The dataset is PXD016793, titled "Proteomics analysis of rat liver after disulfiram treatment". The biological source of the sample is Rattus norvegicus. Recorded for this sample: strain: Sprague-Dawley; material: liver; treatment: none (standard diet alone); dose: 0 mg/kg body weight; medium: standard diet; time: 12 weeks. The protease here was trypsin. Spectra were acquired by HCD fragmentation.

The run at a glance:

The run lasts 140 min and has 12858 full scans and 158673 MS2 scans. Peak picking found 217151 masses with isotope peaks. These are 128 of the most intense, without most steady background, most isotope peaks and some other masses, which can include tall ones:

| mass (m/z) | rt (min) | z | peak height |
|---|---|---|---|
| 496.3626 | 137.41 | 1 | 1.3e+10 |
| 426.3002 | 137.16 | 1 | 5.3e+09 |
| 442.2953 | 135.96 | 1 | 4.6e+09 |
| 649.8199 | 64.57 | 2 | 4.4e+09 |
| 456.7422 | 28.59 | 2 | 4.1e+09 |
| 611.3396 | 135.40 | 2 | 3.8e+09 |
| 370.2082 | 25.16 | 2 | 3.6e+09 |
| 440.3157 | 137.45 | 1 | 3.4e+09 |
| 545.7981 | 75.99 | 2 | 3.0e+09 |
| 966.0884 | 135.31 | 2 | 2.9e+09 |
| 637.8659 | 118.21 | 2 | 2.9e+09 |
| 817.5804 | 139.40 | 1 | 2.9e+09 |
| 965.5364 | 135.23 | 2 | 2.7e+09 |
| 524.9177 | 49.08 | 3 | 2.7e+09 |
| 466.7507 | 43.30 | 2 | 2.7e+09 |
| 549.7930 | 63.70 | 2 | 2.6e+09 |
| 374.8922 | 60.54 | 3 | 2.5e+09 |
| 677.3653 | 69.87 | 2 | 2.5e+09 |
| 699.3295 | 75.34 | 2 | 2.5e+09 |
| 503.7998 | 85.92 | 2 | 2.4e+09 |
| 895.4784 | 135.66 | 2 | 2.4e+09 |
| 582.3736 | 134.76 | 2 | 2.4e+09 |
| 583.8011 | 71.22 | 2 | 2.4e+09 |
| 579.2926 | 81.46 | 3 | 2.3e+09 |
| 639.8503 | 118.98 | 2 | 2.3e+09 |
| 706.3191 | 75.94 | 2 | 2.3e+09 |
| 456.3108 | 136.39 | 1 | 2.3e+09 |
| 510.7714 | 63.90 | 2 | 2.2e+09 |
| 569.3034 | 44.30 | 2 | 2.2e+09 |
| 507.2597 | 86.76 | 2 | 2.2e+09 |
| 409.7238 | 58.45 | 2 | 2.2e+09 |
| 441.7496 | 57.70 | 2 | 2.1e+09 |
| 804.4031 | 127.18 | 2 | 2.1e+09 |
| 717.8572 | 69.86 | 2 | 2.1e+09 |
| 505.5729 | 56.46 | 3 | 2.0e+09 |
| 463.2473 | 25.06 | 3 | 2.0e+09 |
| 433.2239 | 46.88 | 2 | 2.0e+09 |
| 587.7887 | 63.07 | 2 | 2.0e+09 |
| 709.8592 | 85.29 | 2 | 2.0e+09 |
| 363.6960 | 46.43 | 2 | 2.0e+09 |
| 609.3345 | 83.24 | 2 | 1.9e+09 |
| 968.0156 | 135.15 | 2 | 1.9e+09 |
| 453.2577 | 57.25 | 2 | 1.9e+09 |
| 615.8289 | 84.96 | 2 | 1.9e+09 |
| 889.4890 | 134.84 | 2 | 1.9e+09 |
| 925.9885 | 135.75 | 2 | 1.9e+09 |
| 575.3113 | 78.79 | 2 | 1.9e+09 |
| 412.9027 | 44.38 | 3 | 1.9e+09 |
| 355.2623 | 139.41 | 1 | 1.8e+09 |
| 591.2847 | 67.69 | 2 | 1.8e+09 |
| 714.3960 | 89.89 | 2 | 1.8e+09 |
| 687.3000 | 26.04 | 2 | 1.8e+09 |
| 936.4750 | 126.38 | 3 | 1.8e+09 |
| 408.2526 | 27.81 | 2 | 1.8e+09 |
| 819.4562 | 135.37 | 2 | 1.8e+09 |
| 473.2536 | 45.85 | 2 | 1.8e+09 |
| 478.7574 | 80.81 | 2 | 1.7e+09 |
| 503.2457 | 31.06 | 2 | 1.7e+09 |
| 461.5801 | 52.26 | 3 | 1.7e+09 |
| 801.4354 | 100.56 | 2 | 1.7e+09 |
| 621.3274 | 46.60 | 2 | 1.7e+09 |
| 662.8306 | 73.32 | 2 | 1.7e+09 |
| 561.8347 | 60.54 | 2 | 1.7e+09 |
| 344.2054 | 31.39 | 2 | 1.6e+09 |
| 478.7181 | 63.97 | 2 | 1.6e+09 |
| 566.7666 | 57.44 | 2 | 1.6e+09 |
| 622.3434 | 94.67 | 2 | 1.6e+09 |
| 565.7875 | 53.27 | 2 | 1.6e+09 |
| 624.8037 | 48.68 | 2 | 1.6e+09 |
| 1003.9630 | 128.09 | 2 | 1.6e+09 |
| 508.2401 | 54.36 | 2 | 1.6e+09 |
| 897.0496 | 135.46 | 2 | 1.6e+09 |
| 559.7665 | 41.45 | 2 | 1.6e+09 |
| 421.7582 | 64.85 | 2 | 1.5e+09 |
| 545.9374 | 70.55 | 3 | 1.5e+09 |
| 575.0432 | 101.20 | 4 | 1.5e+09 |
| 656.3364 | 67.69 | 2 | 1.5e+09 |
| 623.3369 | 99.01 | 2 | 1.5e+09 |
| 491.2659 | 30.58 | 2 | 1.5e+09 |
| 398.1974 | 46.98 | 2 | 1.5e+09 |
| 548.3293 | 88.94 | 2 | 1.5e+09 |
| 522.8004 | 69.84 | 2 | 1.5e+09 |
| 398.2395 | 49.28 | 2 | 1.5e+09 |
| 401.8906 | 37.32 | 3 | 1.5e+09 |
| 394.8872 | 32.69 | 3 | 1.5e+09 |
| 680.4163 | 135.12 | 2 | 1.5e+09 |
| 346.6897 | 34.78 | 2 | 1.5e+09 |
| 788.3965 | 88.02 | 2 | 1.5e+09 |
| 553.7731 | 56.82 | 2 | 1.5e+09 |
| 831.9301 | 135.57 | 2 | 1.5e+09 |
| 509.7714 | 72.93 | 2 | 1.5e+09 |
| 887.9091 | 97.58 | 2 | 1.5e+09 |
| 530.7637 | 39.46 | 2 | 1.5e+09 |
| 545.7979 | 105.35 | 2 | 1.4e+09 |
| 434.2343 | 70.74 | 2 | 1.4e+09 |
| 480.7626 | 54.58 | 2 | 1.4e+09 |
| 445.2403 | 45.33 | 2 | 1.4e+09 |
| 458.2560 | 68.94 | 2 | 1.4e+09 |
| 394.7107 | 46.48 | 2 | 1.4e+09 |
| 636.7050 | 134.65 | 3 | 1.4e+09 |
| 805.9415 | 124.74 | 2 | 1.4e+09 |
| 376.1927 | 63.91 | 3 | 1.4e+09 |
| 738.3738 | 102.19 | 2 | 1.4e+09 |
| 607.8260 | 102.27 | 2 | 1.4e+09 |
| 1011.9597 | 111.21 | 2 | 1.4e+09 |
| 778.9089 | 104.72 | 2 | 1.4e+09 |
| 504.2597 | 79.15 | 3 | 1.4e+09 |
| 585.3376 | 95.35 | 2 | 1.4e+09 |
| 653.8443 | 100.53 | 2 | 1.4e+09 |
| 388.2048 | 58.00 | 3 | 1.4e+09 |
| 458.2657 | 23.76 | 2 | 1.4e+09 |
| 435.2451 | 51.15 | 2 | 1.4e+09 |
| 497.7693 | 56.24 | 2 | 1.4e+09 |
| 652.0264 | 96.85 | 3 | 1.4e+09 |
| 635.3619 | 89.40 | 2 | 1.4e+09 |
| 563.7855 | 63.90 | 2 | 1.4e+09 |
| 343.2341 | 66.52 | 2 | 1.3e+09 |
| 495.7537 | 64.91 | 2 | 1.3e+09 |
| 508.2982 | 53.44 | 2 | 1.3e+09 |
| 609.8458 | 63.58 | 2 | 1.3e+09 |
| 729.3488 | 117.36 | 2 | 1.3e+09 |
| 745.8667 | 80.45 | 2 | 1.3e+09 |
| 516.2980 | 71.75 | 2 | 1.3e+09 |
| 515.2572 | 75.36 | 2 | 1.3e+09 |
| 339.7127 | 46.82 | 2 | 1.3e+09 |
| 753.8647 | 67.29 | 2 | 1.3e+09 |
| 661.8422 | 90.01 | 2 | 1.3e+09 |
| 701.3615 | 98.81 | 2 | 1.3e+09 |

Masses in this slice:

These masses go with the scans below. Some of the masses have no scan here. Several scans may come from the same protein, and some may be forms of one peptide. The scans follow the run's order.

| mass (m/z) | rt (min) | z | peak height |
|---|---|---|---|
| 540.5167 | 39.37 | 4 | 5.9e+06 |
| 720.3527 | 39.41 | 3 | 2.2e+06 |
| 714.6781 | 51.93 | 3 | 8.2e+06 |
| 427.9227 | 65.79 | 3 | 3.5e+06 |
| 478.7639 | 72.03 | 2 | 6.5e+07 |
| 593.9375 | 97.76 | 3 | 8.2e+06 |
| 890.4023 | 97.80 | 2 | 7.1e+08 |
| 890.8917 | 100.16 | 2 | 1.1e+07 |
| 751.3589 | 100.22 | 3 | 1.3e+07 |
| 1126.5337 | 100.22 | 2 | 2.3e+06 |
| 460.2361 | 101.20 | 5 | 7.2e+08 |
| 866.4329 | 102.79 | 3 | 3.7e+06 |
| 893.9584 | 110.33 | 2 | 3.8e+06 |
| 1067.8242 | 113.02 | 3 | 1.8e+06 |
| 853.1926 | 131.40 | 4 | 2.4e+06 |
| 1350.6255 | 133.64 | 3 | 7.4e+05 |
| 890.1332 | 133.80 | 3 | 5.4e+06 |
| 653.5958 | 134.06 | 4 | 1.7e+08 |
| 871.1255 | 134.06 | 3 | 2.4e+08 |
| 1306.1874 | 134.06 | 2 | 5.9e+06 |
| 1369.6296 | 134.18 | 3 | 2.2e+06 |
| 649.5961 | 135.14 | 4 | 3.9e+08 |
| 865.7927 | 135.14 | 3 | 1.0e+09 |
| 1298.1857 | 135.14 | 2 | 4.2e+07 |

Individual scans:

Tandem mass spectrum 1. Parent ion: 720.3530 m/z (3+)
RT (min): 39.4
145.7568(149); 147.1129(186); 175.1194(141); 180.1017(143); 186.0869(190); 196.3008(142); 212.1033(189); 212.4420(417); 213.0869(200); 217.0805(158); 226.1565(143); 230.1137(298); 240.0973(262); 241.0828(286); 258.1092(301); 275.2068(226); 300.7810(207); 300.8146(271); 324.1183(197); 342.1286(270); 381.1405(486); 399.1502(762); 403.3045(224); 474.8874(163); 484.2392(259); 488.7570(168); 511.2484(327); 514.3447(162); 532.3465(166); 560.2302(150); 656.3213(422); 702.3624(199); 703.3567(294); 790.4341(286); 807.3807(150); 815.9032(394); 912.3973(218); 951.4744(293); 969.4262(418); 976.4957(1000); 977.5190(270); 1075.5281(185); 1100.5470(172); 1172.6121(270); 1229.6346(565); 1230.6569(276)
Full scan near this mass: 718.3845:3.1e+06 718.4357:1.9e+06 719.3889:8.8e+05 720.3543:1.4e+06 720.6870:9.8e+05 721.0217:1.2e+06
Assignments:
y1	147.1129
y2	275.2068
y3	403.3045
y4	532.3465
y6	790.4341
y8	976.4957
y8++	488.7570
y10	1172.6121
y11	1229.6346
y15++	815.9032
y18++	951.4744
b2	258.1092
y4-H2O	514.3447
y15-NH3++	807.3807
b2-H2O	240.0973
b2-NH3	241.0828
b3-NH3	342.1286
b4-NH3	399.1502
b5-H2O	511.2484
b9-H2O	912.3973
b10-H2O	969.4262
a2	230.1137
GQ internal	186.0869
SE internal	217.0805
Peptide candidates:
- QETGISEGQGPVGEEEEKKK, probability 99%
Protein: Density-regulated protein (Denr, B0BNB2)

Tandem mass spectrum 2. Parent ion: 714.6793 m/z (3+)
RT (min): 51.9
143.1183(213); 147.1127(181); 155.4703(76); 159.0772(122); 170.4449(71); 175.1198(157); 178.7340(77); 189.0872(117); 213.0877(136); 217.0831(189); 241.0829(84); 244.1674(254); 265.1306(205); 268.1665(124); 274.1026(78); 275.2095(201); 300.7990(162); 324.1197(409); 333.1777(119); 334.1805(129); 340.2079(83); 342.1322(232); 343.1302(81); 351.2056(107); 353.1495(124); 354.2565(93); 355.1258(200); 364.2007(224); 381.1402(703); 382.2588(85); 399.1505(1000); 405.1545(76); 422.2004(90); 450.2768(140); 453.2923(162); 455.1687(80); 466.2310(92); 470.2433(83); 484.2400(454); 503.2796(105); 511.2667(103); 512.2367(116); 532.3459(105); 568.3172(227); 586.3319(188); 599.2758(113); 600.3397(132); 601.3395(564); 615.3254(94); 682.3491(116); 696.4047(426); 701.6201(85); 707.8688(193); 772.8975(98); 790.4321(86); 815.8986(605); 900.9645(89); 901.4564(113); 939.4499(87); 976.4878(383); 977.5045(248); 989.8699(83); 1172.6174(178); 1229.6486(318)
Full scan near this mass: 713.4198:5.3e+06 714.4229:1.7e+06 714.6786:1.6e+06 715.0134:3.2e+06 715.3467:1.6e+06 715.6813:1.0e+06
Against scan 1, this peptide measures about 17.02 Da lighter. Recurring here: scan 1's y1, y2, y4, y6, y8, y10, y11 and y15++. Moved by the same mass: that scan's b2 to 241.0829.
Assignments:
y1	147.1127
y2	275.2095
y4	532.3459
y6	790.4321
y8	976.4878
y10	1172.6174
y11	1229.6486
y11++	615.3254
y13++	707.8688
y15++	815.8986
y17++	900.9645
b2	241.0829
b3	342.1322
b4	399.1505
b5	512.2367
b6	599.2758
y7-H2O	901.4564
b3-H2O	324.1197
b4-H2O	381.1402
a2	213.0877
a5	484.2400
TG internal	159.0772
SE-CO internal	189.0872
SE internal	217.0831
SEG internal	274.1026
Peptide candidates:
- (-17.03)-QETGISEGQGPVGEEEEKKK, probability 99%
Protein: Density-regulated protein (Denr, B0BNB2)

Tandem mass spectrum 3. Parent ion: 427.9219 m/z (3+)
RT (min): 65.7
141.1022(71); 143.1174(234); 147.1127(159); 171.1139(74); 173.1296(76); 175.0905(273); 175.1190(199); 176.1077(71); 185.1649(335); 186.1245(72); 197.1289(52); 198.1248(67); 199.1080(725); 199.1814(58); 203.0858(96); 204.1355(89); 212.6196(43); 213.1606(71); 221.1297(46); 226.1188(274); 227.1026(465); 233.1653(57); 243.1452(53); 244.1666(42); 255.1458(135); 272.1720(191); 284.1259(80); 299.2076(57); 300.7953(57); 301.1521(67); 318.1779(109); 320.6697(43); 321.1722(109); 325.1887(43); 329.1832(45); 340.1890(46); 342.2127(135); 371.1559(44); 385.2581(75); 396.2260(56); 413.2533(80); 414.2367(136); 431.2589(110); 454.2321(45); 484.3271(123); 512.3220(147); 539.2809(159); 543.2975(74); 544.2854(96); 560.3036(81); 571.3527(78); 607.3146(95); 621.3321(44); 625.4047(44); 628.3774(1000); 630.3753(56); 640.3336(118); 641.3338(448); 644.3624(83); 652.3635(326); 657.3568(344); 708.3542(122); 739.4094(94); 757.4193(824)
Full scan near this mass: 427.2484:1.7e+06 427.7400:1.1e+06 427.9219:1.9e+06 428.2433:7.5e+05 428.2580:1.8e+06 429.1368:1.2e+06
Assignments:
y1	147.1127
y2	204.1355
y3	318.1779
y4	431.2589
y5	560.3036
y6	657.3568
y6++	329.1832
b2	171.1139
b4	413.2533
b5	512.3220
b6	625.4047
y2-H2O	186.1245
y3-NH3	301.1521
y4-NH3	414.2367
y6-NH3	640.3336
y6-NH3++	320.6697
b4-NH3	396.2260
b4-H2O++	198.1248
a2	143.1174
a4	385.2581
a5	484.3271
IPE internal	340.1890
VGK(+57.02) internal	342.2127
PELN internal	454.2321
Peptide candidates:
- AVGK(+57.02)VIPELNGK, probability 55%
- (+57.02)-AVGKVIPELNGK, probability 15%
Positional isomers that this scan does not fully resolve.
Protein: Glyceraldehyde-3-phosphate dehydrogenase (Gapdh, P04797) (or a close relative), if the peptide is right

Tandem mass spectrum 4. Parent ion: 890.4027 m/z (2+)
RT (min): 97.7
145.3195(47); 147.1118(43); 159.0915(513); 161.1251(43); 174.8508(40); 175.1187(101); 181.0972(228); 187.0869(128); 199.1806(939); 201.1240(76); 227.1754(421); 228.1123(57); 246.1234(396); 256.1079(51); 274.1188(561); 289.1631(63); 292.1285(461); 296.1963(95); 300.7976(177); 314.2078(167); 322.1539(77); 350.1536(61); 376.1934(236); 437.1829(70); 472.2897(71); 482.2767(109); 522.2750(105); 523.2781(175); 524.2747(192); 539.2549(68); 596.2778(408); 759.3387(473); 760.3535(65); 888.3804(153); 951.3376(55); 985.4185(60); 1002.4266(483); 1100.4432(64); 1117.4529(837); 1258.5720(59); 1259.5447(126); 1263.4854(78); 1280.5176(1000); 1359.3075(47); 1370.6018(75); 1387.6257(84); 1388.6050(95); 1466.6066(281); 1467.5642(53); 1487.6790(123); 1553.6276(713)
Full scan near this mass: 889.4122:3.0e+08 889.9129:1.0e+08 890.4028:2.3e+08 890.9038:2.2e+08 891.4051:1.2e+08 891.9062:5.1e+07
Assignments:
y1	175.1187
y2	289.1631
y3	376.1934
y4	539.2549
y5	596.2778
y6	759.3387
y7	888.3804
y8	1002.4266
y9	1117.4529
y10	1280.5176
y11	1466.6066
y12	1553.6276
b2	227.1754
b3	314.2078
y10-NH3	1263.4854
b3-H2O	296.1963
b4-H2O	482.2767
a2	199.1806
IS internal	201.1240
SW-CO internal	246.1234
SW-H2O internal	256.1079
SW internal	274.1188
SWY internal	437.1829
W immonium	159.0915
Peptide candidates:
- LISWYDNEYGYSNR, probability 99%
Protein: Glyceraldehyde-3-phosphate dehydrogenase (Gapdh, P04797)

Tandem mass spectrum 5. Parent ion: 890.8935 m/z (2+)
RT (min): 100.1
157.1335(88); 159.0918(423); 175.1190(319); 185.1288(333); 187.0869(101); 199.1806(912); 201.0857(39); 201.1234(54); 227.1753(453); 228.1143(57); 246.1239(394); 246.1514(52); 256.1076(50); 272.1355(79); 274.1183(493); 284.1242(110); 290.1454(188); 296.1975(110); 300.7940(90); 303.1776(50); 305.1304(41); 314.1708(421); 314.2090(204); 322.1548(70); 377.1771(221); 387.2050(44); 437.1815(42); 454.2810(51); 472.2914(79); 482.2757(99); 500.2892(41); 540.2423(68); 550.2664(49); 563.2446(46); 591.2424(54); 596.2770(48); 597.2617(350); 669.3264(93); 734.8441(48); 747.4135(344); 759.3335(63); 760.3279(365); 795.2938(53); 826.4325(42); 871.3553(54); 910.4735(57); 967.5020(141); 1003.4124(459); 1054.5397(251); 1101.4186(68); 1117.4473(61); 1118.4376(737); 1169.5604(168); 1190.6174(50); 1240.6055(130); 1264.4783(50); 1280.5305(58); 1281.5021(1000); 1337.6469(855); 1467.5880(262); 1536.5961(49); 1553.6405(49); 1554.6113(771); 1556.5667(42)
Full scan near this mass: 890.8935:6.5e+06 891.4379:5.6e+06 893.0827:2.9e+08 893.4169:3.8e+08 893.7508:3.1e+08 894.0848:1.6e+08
Relative to scan 4, the neutral mass is about 0.98 Da heavier. Recurring here: that scan's b2, b3 and y1. Moved by the same mass: scan 4's y2 to 290.1454, y3 to 377.1771, y4 to 540.2423, y5 to 597.2617, y6 to 760.3279.
Assignments:
y1	175.1190
y2	290.1454
y3	377.1771
y4	540.2423
y5	597.2617
y6	760.3279
y8	1003.4124
y9	1118.4376
y10	1281.5021
y11	1467.5880
y12	1554.6113
b2	227.1753
b3	314.2090
b4	500.2892
y2-H2O	272.1355
y7-H2O	871.3553
y9-NH3	1101.4186
y10-NH3	1264.4783
y12-H2O	1536.5961
b3-H2O	296.1975
b4-H2O	482.2757
a2	199.1806
a4	472.2914
IS internal	201.1234
SW-CO internal	246.1239
SW-H2O internal	256.1076
SW internal	274.1183
ISW internal	387.2050
SWY internal	437.1815
ISWY internal	550.2664
W immonium	159.0918
Peptide candidates:
- LISWYDNEYGYSN(+0.98)R, probability 98%
Protein: Glyceraldehyde-3-phosphate dehydrogenase (Gapdh, P04797)

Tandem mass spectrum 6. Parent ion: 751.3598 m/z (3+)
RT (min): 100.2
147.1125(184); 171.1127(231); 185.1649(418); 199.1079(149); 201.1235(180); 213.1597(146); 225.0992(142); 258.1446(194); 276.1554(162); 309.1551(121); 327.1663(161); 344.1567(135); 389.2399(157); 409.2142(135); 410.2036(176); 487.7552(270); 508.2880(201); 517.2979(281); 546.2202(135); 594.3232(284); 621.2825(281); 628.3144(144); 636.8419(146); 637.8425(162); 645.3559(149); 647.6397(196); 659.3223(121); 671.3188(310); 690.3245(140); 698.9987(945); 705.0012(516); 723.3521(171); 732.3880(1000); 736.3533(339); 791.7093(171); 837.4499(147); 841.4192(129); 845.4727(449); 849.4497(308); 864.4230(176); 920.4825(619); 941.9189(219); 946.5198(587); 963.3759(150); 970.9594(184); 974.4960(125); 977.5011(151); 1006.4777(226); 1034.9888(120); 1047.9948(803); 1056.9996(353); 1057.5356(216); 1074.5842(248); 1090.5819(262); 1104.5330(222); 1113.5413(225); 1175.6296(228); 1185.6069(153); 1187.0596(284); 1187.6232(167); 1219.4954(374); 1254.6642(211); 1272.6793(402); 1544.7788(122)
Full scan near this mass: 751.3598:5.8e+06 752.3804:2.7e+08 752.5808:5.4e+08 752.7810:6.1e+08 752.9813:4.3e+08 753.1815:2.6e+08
Assignments:
y1	147.1125
y6	736.3533
y7	849.4497
y8	920.4825
y10	1090.5819
y13++	645.3559
b9	963.3759
b11++	546.2202
b13	1219.4954
y9-H2O++	508.2880
y13-NH3	1272.6793
y13-NH3++	636.8419
Peptide candidates:
- SNSHSSTFDAGAGIALNDNFVK, probability 90%
Protein: Glyceraldehyde-3-phosphate dehydrogenase (Gapdh, P04797)

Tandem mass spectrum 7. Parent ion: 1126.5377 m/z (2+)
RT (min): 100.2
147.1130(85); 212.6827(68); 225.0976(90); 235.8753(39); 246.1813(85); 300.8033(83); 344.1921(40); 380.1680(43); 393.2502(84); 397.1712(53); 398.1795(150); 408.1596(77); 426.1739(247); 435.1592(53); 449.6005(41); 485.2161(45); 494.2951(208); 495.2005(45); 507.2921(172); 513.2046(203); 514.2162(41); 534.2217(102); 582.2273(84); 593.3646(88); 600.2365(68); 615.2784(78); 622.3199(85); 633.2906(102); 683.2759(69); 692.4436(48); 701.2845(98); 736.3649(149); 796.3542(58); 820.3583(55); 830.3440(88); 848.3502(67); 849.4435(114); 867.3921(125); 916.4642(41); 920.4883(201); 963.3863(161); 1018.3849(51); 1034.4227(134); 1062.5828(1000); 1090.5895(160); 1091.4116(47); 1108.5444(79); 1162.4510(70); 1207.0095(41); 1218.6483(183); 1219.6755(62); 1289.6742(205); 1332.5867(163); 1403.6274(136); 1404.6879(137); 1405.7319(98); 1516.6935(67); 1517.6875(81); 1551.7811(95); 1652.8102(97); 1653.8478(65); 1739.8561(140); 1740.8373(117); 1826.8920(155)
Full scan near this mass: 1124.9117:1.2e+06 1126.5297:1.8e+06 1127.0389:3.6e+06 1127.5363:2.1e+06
The same neutral mass as scan 6, at another charge and at about the same time. The peaks in common include that scan's b9, y1, y6, y7, y8 and y10.
Assignments:
y1	147.1130
y2	246.1813
y3	393.2502
y4	507.2921
y5	622.3199
y6	736.3649
y7	849.4435
y8	920.4883
y10	1090.5895
y12	1218.6483
y13	1289.6742
y15	1551.7811
y16	1652.8102
y17	1739.8561
y18	1826.8920
b4	426.1739
b5	513.2046
b6	600.2365
b7	701.2845
b8	848.3502
b9	963.3863
b10	1034.4227
b14	1332.5867
b15	1403.6274
b16	1516.6935
b4-H2O	408.1596
b5-H2O	495.2005
b6-H2O	582.2273
b7-H2O	683.2759
b8-H2O	830.3440
a4	398.1795
a8	820.3583
SH internal	225.0976
b16 isotope	1517.6875
Peptide candidates:
- SNSHSSTFDAGAGIALNDNFVK, probability 99%
Protein: Glyceraldehyde-3-phosphate dehydrogenase (Gapdh, P04797)

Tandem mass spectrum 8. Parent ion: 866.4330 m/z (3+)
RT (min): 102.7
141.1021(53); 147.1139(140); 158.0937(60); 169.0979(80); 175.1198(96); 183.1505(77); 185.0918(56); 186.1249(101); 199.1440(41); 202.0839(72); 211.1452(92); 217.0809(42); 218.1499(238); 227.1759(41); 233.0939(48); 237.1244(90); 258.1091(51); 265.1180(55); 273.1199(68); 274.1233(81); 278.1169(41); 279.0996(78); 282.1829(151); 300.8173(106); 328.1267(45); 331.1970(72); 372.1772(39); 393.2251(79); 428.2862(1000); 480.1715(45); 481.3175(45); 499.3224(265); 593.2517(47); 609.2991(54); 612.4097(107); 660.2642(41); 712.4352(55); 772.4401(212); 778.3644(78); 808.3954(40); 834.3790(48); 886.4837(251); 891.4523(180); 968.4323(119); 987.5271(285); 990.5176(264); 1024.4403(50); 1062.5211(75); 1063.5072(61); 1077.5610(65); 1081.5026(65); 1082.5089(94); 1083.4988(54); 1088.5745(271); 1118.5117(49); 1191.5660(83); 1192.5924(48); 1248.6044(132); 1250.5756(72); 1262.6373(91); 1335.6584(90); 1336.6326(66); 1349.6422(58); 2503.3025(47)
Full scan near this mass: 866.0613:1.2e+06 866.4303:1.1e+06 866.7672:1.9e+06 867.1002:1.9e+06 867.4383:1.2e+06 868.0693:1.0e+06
Assignments:
y1	147.1139
y2	218.1499
y4	428.2862
y5	499.3224
y6	612.4097
y7	772.4401
y8	886.4837
y9	987.5271
y10	1088.5745
y11	1248.6044
y12	1335.6584
b2	279.0996
b4	480.1715
b5	593.2517
b6	778.3644
b7	891.4523
b8	990.5176
b9	1077.5610
b11	1262.6373
AP-CO internal	141.1021
AP internal	169.0979
PL-CO internal	183.1505
NS internal	202.0839
PL internal	211.1452
SNA internal	273.1199
C(+57.02)L internal	274.1233
LAP internal	282.1829
Peptide candidates:
- YDNSLK(+57.02)IVSNASC(+57.02)TTNC(+57.02)LAPLAK, probability 90%
Protein: Glyceraldehyde-3-phosphate dehydrogenase (Gapdh, P04797)

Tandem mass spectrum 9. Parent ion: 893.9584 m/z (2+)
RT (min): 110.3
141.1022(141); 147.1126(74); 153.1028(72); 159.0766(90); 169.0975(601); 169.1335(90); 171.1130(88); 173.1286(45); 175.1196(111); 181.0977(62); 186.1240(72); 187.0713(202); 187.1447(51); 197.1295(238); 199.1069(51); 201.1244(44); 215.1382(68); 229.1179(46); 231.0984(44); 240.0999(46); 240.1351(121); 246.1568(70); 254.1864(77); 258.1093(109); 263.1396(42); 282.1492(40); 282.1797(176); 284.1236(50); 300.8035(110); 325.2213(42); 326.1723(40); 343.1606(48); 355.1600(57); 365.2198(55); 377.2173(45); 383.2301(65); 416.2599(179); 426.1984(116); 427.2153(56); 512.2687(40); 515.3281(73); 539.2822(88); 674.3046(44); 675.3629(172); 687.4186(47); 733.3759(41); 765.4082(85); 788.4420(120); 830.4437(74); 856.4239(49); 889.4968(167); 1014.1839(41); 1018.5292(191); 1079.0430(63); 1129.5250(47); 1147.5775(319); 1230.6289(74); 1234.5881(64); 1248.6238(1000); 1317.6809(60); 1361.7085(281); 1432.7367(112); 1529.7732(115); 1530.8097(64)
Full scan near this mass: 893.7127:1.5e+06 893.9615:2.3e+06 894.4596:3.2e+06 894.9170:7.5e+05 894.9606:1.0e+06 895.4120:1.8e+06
Assignments:
y1	175.1196
y2	246.1568
y4	416.2599
y5	515.3281
y6	675.3629
y7	788.4420
y8	889.4968
y9	1018.5292
y10	1147.5775
y11	1248.6238
y12	1361.7085
y13	1432.7367
y14	1529.7732
y14++	765.4082
b2	187.0713
b3	258.1093
b4	355.1600
b5	426.1984
b6	539.2822
y11-H2O	1230.6289
y16-H2O++	856.4239
b3-H2O	240.0999
a2	159.0766
AP-CO internal	141.1022
AP internal	169.0975
GL internal	171.1130
IT-CO internal	187.1447
IT-H2O internal	197.1295
IT internal	215.1382
TE internal	231.0984
APA internal	240.1351
PAI internal	282.1797
PAIT internal	383.2301
PAITE internal	512.2687
Peptide candidates:
- GEAPAITEETLC(+57.02)VGLAR, probability 99%
Protein: diphthine methyl ester synthase (Dph5, F7F6W5)

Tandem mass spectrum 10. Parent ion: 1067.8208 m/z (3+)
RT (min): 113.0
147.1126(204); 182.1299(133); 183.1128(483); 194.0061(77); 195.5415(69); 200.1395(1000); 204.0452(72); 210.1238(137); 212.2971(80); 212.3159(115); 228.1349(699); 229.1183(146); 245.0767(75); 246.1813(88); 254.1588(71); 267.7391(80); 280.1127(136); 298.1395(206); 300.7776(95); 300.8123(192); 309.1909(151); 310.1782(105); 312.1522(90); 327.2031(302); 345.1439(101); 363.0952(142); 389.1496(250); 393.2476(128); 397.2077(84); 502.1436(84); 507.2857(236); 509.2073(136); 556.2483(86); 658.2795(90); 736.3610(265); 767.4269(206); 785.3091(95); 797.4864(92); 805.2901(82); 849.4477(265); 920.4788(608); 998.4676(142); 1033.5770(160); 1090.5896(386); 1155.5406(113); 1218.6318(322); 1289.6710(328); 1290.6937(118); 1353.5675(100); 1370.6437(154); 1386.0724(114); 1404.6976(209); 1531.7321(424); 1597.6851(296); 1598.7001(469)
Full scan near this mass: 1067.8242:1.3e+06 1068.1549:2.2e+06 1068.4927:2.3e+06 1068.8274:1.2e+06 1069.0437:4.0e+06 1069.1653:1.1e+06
Relative to scan 7, the neutral mass is about 949.38 Da heavier. The peaks in common include that scan's y3, y4, y6, y7, y8, y10, y12 and y13.
Assignments:
y1	147.1126
y2	246.1813
y3	393.2476
y4	507.2857
y6	736.3610
y7	849.4477
y8	920.4788
y9	1033.5770
y10	1090.5896
y12	1218.6318
y13	1289.6710
y14	1404.6976
b2	228.1349
b3	327.2031
b2-H2O	210.1238
b3-H2O	309.1909
b3-NH3	310.1782
b4-NH3	397.2077
b5-H2O	556.2483
a2	200.1395
SC(+57.02)D internal	363.0952
Peptide candidates:
- QVVSC(+57.02)DFNSNSHSSTFDAGAGIALNDNFVK, probability 90%
Protein: Glyceraldehyde-3-phosphate dehydrogenase (Gapdh, P04797)

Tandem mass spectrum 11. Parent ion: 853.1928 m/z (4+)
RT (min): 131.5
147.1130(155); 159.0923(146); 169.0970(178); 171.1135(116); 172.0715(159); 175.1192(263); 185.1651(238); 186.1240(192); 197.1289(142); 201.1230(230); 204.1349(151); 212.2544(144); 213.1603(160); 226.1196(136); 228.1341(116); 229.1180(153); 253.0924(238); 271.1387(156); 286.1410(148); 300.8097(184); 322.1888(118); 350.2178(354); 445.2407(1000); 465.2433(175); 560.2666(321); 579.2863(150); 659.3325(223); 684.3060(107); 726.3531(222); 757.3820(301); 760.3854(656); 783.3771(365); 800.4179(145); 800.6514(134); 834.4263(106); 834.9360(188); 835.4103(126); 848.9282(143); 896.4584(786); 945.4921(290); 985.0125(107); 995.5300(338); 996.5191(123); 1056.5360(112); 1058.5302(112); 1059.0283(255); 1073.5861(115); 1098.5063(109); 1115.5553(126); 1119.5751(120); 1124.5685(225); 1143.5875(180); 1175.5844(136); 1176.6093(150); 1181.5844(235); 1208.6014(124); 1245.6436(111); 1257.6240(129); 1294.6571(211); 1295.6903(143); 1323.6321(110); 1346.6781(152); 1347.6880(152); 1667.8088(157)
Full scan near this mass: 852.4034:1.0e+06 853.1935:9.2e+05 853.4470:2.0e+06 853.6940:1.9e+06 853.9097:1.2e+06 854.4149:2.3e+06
Assignments:
y1	147.1130
y2	204.1349
y5	445.2407
y6	560.2666
y7	659.3325
y8	760.3854
y9	945.4921
y12	1245.6436
y13	1346.6781
y16++	834.4263
y19++	985.0125
y20++	1058.5302
y22++	1143.5875
y24++	1257.6240
b2	213.1603
b3	350.2178
b4	465.2433
b5	579.2863
b6	726.3531
b7	783.3771
b8	896.4584
b9	995.5300
b10	1124.5685
b11	1181.5844
b12	1294.6571
y2-H2O	186.1240
y10-NH3	1056.5360
y15-NH3++	757.3820
a2	185.1651
p-NH3++++	848.9282
GI internal	171.1135
TV internal	201.1230
VE internal	229.1180
HD internal	253.0924
VEG internal	286.1410
HAI internal	322.1888
y20++ isotope	1059.0283
y13 isotope	1347.6880
Peptide candidates:
- VIHDNFGIVEGLM(+15.99)TTVHAITATQK(+57.02)TVDGPSGK, probability 90%
Protein: Glyceraldehyde-3-phosphate dehydrogenase (Gapdh, P04797)

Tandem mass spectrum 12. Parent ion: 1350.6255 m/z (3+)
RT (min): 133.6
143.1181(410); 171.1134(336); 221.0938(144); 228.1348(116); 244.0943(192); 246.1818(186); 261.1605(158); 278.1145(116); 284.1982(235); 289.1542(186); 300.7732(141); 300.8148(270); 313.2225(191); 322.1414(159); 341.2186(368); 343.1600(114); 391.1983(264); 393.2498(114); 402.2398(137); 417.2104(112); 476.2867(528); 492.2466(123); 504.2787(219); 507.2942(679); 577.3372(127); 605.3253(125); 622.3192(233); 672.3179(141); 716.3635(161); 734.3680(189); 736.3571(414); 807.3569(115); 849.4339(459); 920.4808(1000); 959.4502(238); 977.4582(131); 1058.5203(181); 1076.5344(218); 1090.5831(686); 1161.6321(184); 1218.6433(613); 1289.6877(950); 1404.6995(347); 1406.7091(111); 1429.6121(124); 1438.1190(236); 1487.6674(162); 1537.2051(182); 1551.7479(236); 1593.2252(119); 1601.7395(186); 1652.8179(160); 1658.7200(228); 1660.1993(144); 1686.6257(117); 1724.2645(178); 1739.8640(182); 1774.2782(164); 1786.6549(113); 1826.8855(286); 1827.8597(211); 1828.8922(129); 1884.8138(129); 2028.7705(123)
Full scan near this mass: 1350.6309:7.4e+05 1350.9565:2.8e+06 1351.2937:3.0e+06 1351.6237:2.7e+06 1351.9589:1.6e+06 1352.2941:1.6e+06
Compared with scan 10, this peptide measures about 848.41 Da heavier. The peaks in common include that scan's y4, y6, y7, y8, y10, y12, y13 and y14. Moved by the same mass: scan 10's b2 to 1076.5344 (b10 here).
Assignments:
y2	246.1818
y3	393.2498
y4	507.2942
y5	622.3192
y6	736.3571
y7	849.4339
y8	920.4808
y10	1090.5831
y11	1161.6321
y12	1218.6433
y13	1289.6877
y14	1404.6995
y16	1652.8179
y17	1739.8640
y18	1826.8855
y27++	1438.1190
y28++	1487.6674
y29++	1537.2051
y31++	1658.7200
b2	171.1134
b3	284.1982
b4	341.2186
b5	504.2787
b6	605.3253
b7	734.3680
b9	977.4582
b10	1076.5344
y27-NH3++	1429.6121
b7-H2O	716.3635
b9-H2O	959.4502
b10-H2O	1058.5203
a2	143.1181
a4	313.2225
a5	476.2867
a6	577.3372
GY internal	221.0938
QV internal	228.1348
DQ internal	244.0943
GYT internal	322.1414
DQV internal	343.1600
Peptide candidates:
- GILGYTEDQVVSC(+57.02)DFNSNSHSSTFDAGAGIALNDNFVK, probability 99%
Protein: Glyceraldehyde-3-phosphate dehydrogenase (Gapdh, P04797)

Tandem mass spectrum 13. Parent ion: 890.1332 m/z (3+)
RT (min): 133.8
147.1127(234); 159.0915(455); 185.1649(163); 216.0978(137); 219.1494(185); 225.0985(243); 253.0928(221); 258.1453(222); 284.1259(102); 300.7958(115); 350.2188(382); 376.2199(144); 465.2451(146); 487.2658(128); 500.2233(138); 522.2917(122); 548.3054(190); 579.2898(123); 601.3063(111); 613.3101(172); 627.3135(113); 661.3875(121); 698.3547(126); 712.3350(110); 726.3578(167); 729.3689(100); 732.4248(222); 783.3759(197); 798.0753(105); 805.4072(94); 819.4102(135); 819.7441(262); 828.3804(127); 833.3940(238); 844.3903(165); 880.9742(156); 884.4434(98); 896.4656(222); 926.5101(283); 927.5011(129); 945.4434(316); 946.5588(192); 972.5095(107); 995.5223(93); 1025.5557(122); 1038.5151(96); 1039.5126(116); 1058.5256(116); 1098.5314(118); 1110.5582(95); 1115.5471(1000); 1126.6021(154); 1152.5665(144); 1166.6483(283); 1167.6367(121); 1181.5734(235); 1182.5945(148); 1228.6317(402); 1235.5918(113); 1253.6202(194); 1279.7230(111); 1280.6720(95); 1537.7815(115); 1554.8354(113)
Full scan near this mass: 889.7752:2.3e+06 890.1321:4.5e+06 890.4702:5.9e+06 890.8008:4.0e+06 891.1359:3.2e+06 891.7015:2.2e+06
Compared with scan 11, the neutral mass is about 741.36 Da lighter. The peaks in common include scan 11's b4, b5, b6, b7, b8, b9, b11 and y1.
Assignments:
y1	147.1127
y3	376.2199
y5	548.3054
y6	661.3875
y7	732.4248
y8	926.5101
y9	1025.5557
y10	1126.6021
y22++	1228.6317
y22+++	819.4102
b3	350.2188
b4	465.2451
b5	579.2898
b6	726.3578
b7	783.3759
b8	896.4656
b9	995.5223
b11	1181.5734
y2-NH3	258.1453
a2	185.1649
p-NH3+++	884.4434
y22+++ isotope	819.7441
Peptide candidates:
- VIHDNFGIVEGLM(+15.99)TTVH(+57.02)AITATQK, probability 90%
Protein: Glyceraldehyde-3-phosphate dehydrogenase (Gapdh, P04797)

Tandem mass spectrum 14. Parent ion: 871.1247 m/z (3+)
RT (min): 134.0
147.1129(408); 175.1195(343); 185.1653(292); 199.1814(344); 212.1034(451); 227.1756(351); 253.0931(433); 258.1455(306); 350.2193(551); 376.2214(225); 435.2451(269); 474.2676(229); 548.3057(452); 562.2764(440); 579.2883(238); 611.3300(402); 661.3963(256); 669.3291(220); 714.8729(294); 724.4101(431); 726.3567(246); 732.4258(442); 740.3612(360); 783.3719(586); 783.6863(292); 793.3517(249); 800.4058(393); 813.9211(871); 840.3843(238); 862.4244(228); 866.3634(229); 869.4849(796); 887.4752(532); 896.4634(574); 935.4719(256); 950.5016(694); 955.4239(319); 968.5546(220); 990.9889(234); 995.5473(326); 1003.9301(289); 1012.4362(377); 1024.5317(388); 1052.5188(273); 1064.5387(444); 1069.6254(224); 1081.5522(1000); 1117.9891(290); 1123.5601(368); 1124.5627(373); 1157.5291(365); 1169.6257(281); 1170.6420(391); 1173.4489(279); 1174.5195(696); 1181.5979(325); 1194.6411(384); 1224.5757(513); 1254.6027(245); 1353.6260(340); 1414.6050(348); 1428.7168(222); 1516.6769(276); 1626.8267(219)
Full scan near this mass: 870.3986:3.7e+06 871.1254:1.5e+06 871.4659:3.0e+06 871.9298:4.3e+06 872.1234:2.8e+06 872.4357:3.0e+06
Relative to scan 13, the neutral mass is about 57.03 Da lighter. Recurring here: that scan's b6, b7, b8, b11, y1, y3, y5 and y7. Moved by the same mass: that scan's y8 to 869.4849.
Assignments:
y1	147.1129
y3	376.2214
y5	548.3057
y7	732.4258
y8	869.4849
y8++	435.2451
y9	968.5546
y11	1170.6420
b3	350.2193
b5	579.2883
b6	726.3567
b7	783.3719
b8	896.4634
b11	1181.5979
y2-NH3	258.1455
y15-NH3++	800.4058
a2	185.1653
Peptide candidates:
- VIHDNFGIVEGLM(+15.99)TTVHAITATQK, probability 99%
Protein: Glyceraldehyde-3-phosphate dehydrogenase (Gapdh, P04797)
Looks chimeric with: LLYEC(+57.02)NPIAYVMEK/2 at m/z 871.93, with b2 227.1756, y5 669.3291, y6 740.3612, b6 793.3517, y8 950.5016, y9 1064.5387, y10 1224.5757, y11 1353.6260, y12 1516.6769

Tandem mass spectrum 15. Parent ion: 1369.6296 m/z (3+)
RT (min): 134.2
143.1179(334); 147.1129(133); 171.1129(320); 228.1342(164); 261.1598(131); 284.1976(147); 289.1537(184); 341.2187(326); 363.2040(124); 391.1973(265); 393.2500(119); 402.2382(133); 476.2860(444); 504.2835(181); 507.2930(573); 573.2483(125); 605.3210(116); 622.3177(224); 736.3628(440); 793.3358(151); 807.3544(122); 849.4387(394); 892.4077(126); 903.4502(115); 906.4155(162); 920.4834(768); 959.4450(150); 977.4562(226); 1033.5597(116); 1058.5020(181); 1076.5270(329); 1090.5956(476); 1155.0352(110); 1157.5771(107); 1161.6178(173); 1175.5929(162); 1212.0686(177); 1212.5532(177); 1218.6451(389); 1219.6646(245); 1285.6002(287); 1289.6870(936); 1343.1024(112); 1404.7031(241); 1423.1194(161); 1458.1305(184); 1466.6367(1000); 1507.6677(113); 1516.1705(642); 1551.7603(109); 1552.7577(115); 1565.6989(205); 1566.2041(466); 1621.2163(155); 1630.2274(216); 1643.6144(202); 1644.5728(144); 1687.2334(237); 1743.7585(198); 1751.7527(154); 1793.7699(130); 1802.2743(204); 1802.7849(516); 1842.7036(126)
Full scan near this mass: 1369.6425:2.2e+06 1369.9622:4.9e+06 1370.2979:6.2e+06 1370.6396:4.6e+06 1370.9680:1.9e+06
Against scan 12, the neutral mass is about 57.01 Da heavier. Shared peaks include that scan's y6, y7, y8, y10, y11, y12, y13 and y14. Moved by the same mass, divided by the ion's charge: that scan's y27++ to 1466.6367, y28++ to 1516.1705, y29++ to 1565.6989, y31++ to 1687.2334.
Assignments:
y1	147.1129
y3	393.2500
y4	507.2930
y5	622.3177
y6	736.3628
y7	849.4387
y8	920.4834
y9	1033.5597
y10	1090.5956
y11	1161.6178
y12	1218.6451
y13	1289.6870
y14	1404.7031
y15	1551.7603
y22++	1155.0352
y23++	1212.0686
y24++	1285.6002
y25++	1343.1024
y26++	1423.1194
y27++	1466.6367
y28++	1516.1705
y29++	1565.6989
y31++	1687.2334
y32++	1751.7527
y33++	1802.2743
b2	171.1129
b3	284.1976
b4	341.2187
b5	504.2835
b6	605.3210
b9	977.4562
b10	1076.5270
b11	1175.5929
y8-NH3	903.4502
y27-NH3++	1458.1305
y28-NH3++	1507.6677
y33-NH3++	1793.7699
b9-H2O	959.4450
b10-H2O	1058.5020
b11-H2O	1157.5771
b31-NH3++	1621.2163
a2	143.1179
a5	476.2860
QV internal	228.1342
y15 isotope	1552.7577
y29++ isotope	1566.2041
y33++ isotope	1802.7849
Peptide candidates:
- GILGYTEDQVVSC(+57.02)DFNSNSH(+57.02)SSTFDAGAGIALNDNFVK, probability 65%
Protein: Glyceraldehyde-3-phosphate dehydrogenase (Gapdh, P04797), if the peptide is right

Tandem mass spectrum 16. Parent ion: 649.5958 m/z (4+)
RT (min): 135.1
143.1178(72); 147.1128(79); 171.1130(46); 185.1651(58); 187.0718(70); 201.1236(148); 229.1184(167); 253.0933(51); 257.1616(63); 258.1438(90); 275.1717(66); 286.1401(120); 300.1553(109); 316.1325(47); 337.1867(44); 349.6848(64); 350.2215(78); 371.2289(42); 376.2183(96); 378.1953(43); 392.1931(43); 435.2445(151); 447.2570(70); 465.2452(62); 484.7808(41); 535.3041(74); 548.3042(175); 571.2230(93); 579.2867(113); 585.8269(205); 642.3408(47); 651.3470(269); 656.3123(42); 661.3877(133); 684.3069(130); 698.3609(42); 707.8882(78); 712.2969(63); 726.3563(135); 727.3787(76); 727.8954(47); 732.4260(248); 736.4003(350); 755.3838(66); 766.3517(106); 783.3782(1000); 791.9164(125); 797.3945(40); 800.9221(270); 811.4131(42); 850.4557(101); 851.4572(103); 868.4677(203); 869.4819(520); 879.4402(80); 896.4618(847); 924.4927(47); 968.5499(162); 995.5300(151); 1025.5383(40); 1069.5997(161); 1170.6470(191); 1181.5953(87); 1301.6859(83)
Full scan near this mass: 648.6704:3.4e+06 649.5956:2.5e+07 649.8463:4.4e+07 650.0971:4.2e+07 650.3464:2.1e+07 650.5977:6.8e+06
Compared with scan 14, this peptide measures about 16.00 Da lighter. Shared peaks include that scan's y1, y3, y5, y7, y8, y8++, y9 and y11.
Assignments:
y1	147.1128
y2	275.1717
y3	376.2183
y4	447.2570
y5	548.3042
y6	661.3877
y7	732.4260
y8	869.4819
y8++	435.2445
y9	968.5499
y9++	484.7808
y10	1069.5997
y10++	535.3041
y11	1170.6470
y11++	585.8269
y12	1301.6859
y12++	651.3470
y13++	707.8882
y14++	736.4003
y15++	800.9221
y16++	850.4557
b3	350.2215
b4	465.2452
b5	579.2867
b6	726.3563
b7	783.3782
b7++	392.1931
b8	896.4618
b9	995.5300
b11	1181.5953
y2-H2O	257.1616
y2-NH3	258.1438
y12-H2O++	642.3408
y15-H2O++	791.9164
b7-NH3	766.3517
b8-NH3	879.4402
a2	185.1651
a6	698.3609
a7	755.3838
a8	868.4677
GI-CO internal	143.1178
GI internal	171.1130
EG internal	187.0718
TV internal	201.1236
VE internal	229.1184
HD internal	253.0933
VEG internal	286.1401
EGL internal	300.1553
Peptide candidates:
- VIHDNFGIVEGLMTTVHAITATQK, probability 99%
Protein: Glyceraldehyde-3-phosphate dehydrogenase (Gapdh, P04797)

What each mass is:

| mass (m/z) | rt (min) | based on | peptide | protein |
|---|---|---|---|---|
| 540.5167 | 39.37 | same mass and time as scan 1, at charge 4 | QETGISEGQGPVGEEEEKKK | Denr |
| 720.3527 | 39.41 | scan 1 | QETGISEGQGPVGEEEEKKK | Denr |
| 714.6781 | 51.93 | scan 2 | (-17.03)-QETGISEGQGPVGEEEEKKK | Denr |
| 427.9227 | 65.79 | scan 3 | AVGK(+57.02)VIPELNGK (uncertain) | Gapdh (or a close relative), if the peptide is right |
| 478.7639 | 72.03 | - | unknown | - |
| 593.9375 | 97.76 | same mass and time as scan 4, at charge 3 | LISWYDNEYGYSNR | Gapdh |
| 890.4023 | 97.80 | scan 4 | LISWYDNEYGYSNR | Gapdh |
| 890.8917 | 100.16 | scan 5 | LISWYDNEYGYSN(+0.98)R | Gapdh |
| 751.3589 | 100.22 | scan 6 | SNSHSSTFDAGAGIALNDNFVK | Gapdh |
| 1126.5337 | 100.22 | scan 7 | SNSHSSTFDAGAGIALNDNFVK | Gapdh |
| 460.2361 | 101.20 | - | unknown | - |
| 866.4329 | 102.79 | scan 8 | YDNSLK(+57.02)IVSNASC(+57.02)TTNC(+57.02)LAPLAK | Gapdh |
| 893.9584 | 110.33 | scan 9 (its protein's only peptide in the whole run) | GEAPAITEETLC(+57.02)VGLAR | Dph5 (rests on one peptide) |
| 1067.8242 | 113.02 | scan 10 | QVVSC(+57.02)DFNSNSHSSTFDAGAGIALNDNFVK | Gapdh |
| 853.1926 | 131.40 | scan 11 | VIHDNFGIVEGLM(+15.99)TTVHAITATQK(+57.02)TVDGPSGK | Gapdh |
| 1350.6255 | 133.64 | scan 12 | GILGYTEDQVVSC(+57.02)DFNSNSHSSTFDAGAGIALNDNFVK | Gapdh |
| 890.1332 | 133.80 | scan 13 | VIHDNFGIVEGLM(+15.99)TTVH(+57.02)AITATQK | Gapdh |
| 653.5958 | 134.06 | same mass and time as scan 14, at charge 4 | VIHDNFGIVEGLM(+15.99)TTVHAITATQK | Gapdh |
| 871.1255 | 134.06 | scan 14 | VIHDNFGIVEGLM(+15.99)TTVHAITATQK | Gapdh |
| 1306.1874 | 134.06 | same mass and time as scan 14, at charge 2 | VIHDNFGIVEGLM(+15.99)TTVHAITATQK | Gapdh |
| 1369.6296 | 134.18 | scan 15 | GILGYTEDQVVSC(+57.02)DFNSNSH(+57.02)SSTFDAGAGIALNDNFVK (uncertain) | Gapdh, if the peptide is right |
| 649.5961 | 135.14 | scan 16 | VIHDNFGIVEGLMTTVHAITATQK | Gapdh |
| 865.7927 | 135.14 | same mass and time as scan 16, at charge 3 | VIHDNFGIVEGLMTTVHAITATQK | Gapdh |
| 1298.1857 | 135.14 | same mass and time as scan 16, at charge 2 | VIHDNFGIVEGLMTTVHAITATQK | Gapdh |

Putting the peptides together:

- Scans 4, 5, 6, 7, 8, 10, 11, 12, 13, 14 and 16: 7 peptides of Glyceraldehyde-3-phosphate dehydrogenase (Gapdh, P04797). These scans cover residues 138-192 and 270-321 of its 333 residues. Scans 3 and 15 may belong here too.